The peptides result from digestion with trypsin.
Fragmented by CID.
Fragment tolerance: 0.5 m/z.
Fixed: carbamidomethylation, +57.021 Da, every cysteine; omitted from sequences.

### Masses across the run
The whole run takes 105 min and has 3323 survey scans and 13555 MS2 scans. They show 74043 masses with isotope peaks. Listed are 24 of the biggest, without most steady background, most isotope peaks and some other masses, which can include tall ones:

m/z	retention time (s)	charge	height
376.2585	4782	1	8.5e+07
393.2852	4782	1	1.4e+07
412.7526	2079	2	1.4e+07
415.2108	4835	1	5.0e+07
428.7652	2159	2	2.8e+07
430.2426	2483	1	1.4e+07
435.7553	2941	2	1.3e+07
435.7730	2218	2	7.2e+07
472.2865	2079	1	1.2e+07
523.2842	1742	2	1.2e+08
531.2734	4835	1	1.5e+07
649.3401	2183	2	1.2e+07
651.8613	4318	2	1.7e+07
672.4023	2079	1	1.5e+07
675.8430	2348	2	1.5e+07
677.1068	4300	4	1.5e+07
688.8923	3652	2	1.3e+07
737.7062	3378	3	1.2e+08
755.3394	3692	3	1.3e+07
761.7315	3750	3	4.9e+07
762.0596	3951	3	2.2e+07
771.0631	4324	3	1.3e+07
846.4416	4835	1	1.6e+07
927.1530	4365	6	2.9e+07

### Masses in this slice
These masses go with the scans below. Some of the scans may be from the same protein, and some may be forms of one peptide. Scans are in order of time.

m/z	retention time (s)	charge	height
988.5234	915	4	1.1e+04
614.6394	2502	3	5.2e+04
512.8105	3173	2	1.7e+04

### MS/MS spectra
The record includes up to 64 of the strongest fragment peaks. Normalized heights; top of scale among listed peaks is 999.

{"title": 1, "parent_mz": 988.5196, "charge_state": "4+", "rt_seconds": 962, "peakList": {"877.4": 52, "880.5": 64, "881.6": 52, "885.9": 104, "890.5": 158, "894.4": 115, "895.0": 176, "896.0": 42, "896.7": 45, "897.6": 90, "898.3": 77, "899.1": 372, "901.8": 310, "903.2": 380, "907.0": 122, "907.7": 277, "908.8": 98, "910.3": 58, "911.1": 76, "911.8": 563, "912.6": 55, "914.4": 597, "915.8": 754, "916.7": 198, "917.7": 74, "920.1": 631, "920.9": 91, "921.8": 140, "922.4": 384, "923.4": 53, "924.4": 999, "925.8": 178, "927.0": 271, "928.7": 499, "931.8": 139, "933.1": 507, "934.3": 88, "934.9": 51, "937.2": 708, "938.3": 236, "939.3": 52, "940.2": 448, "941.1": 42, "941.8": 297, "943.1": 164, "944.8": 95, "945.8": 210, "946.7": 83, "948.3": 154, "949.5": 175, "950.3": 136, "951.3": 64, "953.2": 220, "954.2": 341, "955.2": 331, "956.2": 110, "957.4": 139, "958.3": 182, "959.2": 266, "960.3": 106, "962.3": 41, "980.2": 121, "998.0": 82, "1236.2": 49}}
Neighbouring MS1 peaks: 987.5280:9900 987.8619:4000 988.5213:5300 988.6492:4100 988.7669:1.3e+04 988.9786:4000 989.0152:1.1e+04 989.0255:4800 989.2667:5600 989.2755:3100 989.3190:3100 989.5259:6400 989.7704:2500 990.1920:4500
Peak assignments: none made
Likeliest peptide: none found

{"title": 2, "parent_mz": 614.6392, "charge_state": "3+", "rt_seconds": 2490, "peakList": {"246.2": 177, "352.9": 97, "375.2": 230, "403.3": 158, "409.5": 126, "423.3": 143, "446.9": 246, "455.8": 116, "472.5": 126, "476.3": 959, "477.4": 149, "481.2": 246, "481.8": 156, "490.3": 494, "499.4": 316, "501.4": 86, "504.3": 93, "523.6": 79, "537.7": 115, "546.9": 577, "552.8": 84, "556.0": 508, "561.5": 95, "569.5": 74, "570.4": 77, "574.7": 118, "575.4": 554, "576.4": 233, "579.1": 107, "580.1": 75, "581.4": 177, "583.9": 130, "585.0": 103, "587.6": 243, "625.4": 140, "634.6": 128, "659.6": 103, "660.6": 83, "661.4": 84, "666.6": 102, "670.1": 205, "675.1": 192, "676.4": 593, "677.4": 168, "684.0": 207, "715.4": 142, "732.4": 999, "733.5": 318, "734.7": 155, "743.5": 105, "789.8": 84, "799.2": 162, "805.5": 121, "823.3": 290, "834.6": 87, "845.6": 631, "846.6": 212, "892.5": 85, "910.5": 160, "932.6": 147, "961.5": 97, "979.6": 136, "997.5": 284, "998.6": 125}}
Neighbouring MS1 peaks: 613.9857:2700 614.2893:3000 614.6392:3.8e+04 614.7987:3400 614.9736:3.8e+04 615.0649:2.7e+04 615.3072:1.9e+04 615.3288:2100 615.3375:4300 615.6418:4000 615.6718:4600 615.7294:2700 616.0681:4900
Peak assignments: 246.2 = y2 +AR | 375.2 = y3 +E | 476.3 = y4 +T | 575.4 = y5 +V | 676.4 = y6 +T | 823.3 = y7 +M(+15.99) | 910.5 = y8 +S | 455.8 = y8(2+) | 997.5 = y9 +S | 499.4 = y9(2+) | 556.0 = y10(2+) +I | 732.4 = b7 | 845.6 = b8 +I | 423.3 = b8(2+) | 932.6 = b9 +S | 583.9 = b11(2+) +SM(+15.99) | 634.6 = b12(2+) +T | 684.0 = b13(2+) +V | 834.6 = b16(2+) +TEA | 715.4 = b7-17 | 501.4 = b10-18(2+) | 675.1 = b13-18(2+) | 546.9 = y10-18(2+) or y15-18(3+) | 477.4 = y4+i | 677.4 = y6+i | 733.5 = b7+i | 846.6 = b8+i | 998.6 = y9+i
Likeliest peptide: ANKFDGVISSM(+15.99)TVTEAR
Probability: 99%
Alternative assignments: none

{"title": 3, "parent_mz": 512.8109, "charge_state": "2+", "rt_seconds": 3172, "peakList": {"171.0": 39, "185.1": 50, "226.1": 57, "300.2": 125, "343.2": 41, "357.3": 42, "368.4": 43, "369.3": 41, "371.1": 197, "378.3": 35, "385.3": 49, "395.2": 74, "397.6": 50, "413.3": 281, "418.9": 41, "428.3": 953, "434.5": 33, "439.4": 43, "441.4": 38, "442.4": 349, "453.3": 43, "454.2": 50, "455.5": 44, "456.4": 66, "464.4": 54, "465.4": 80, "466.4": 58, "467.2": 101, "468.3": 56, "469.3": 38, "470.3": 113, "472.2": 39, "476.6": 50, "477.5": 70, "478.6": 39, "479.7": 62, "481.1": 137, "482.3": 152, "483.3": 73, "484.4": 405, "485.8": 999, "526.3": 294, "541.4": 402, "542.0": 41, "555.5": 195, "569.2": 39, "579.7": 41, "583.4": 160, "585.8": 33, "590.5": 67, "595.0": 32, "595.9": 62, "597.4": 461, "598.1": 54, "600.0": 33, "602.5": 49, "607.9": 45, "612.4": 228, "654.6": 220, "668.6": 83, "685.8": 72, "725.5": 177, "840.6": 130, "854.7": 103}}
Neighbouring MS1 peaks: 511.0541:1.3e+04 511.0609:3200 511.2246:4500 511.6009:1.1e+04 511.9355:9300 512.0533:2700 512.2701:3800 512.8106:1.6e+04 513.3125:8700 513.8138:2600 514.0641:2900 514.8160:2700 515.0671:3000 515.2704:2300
Peak assignments: 541.4 = y5 | 612.4 = y6 +A | 725.5 = y7 +L | 840.6 = y8 +D | 185.1 = b2 +LA | 300.2 = b3 +D | 413.3 = b4 +L | 654.6 = b7 +AGI | 395.2 = b4-18 | 385.3 = a4 | 484.4 = y4 or b5
Likeliest peptide: LADLAGIPVR
Probability: 99%
Alternative assignments: none

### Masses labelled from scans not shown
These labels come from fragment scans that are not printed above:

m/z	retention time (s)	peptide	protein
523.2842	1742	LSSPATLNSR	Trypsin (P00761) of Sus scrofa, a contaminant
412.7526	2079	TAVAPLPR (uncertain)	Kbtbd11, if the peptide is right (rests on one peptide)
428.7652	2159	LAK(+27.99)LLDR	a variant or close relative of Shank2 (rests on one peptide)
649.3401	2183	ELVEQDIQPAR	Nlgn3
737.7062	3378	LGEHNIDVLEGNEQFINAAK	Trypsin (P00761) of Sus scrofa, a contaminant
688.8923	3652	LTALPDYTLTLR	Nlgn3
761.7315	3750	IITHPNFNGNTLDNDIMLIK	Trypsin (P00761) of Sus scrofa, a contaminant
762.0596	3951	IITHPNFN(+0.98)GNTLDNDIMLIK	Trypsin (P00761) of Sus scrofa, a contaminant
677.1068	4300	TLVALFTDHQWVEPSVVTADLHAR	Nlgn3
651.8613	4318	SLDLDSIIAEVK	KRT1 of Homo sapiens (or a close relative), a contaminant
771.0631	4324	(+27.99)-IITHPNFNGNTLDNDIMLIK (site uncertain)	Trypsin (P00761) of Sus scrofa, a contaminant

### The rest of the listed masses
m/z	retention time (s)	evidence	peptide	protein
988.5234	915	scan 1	no label	-
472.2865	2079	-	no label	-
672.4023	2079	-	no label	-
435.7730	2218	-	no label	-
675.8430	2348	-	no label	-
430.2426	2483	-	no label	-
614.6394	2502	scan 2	ANKFDGVISSM(+15.99)TVTEAR	-
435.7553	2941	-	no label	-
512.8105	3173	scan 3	LADLAGIPVR	-
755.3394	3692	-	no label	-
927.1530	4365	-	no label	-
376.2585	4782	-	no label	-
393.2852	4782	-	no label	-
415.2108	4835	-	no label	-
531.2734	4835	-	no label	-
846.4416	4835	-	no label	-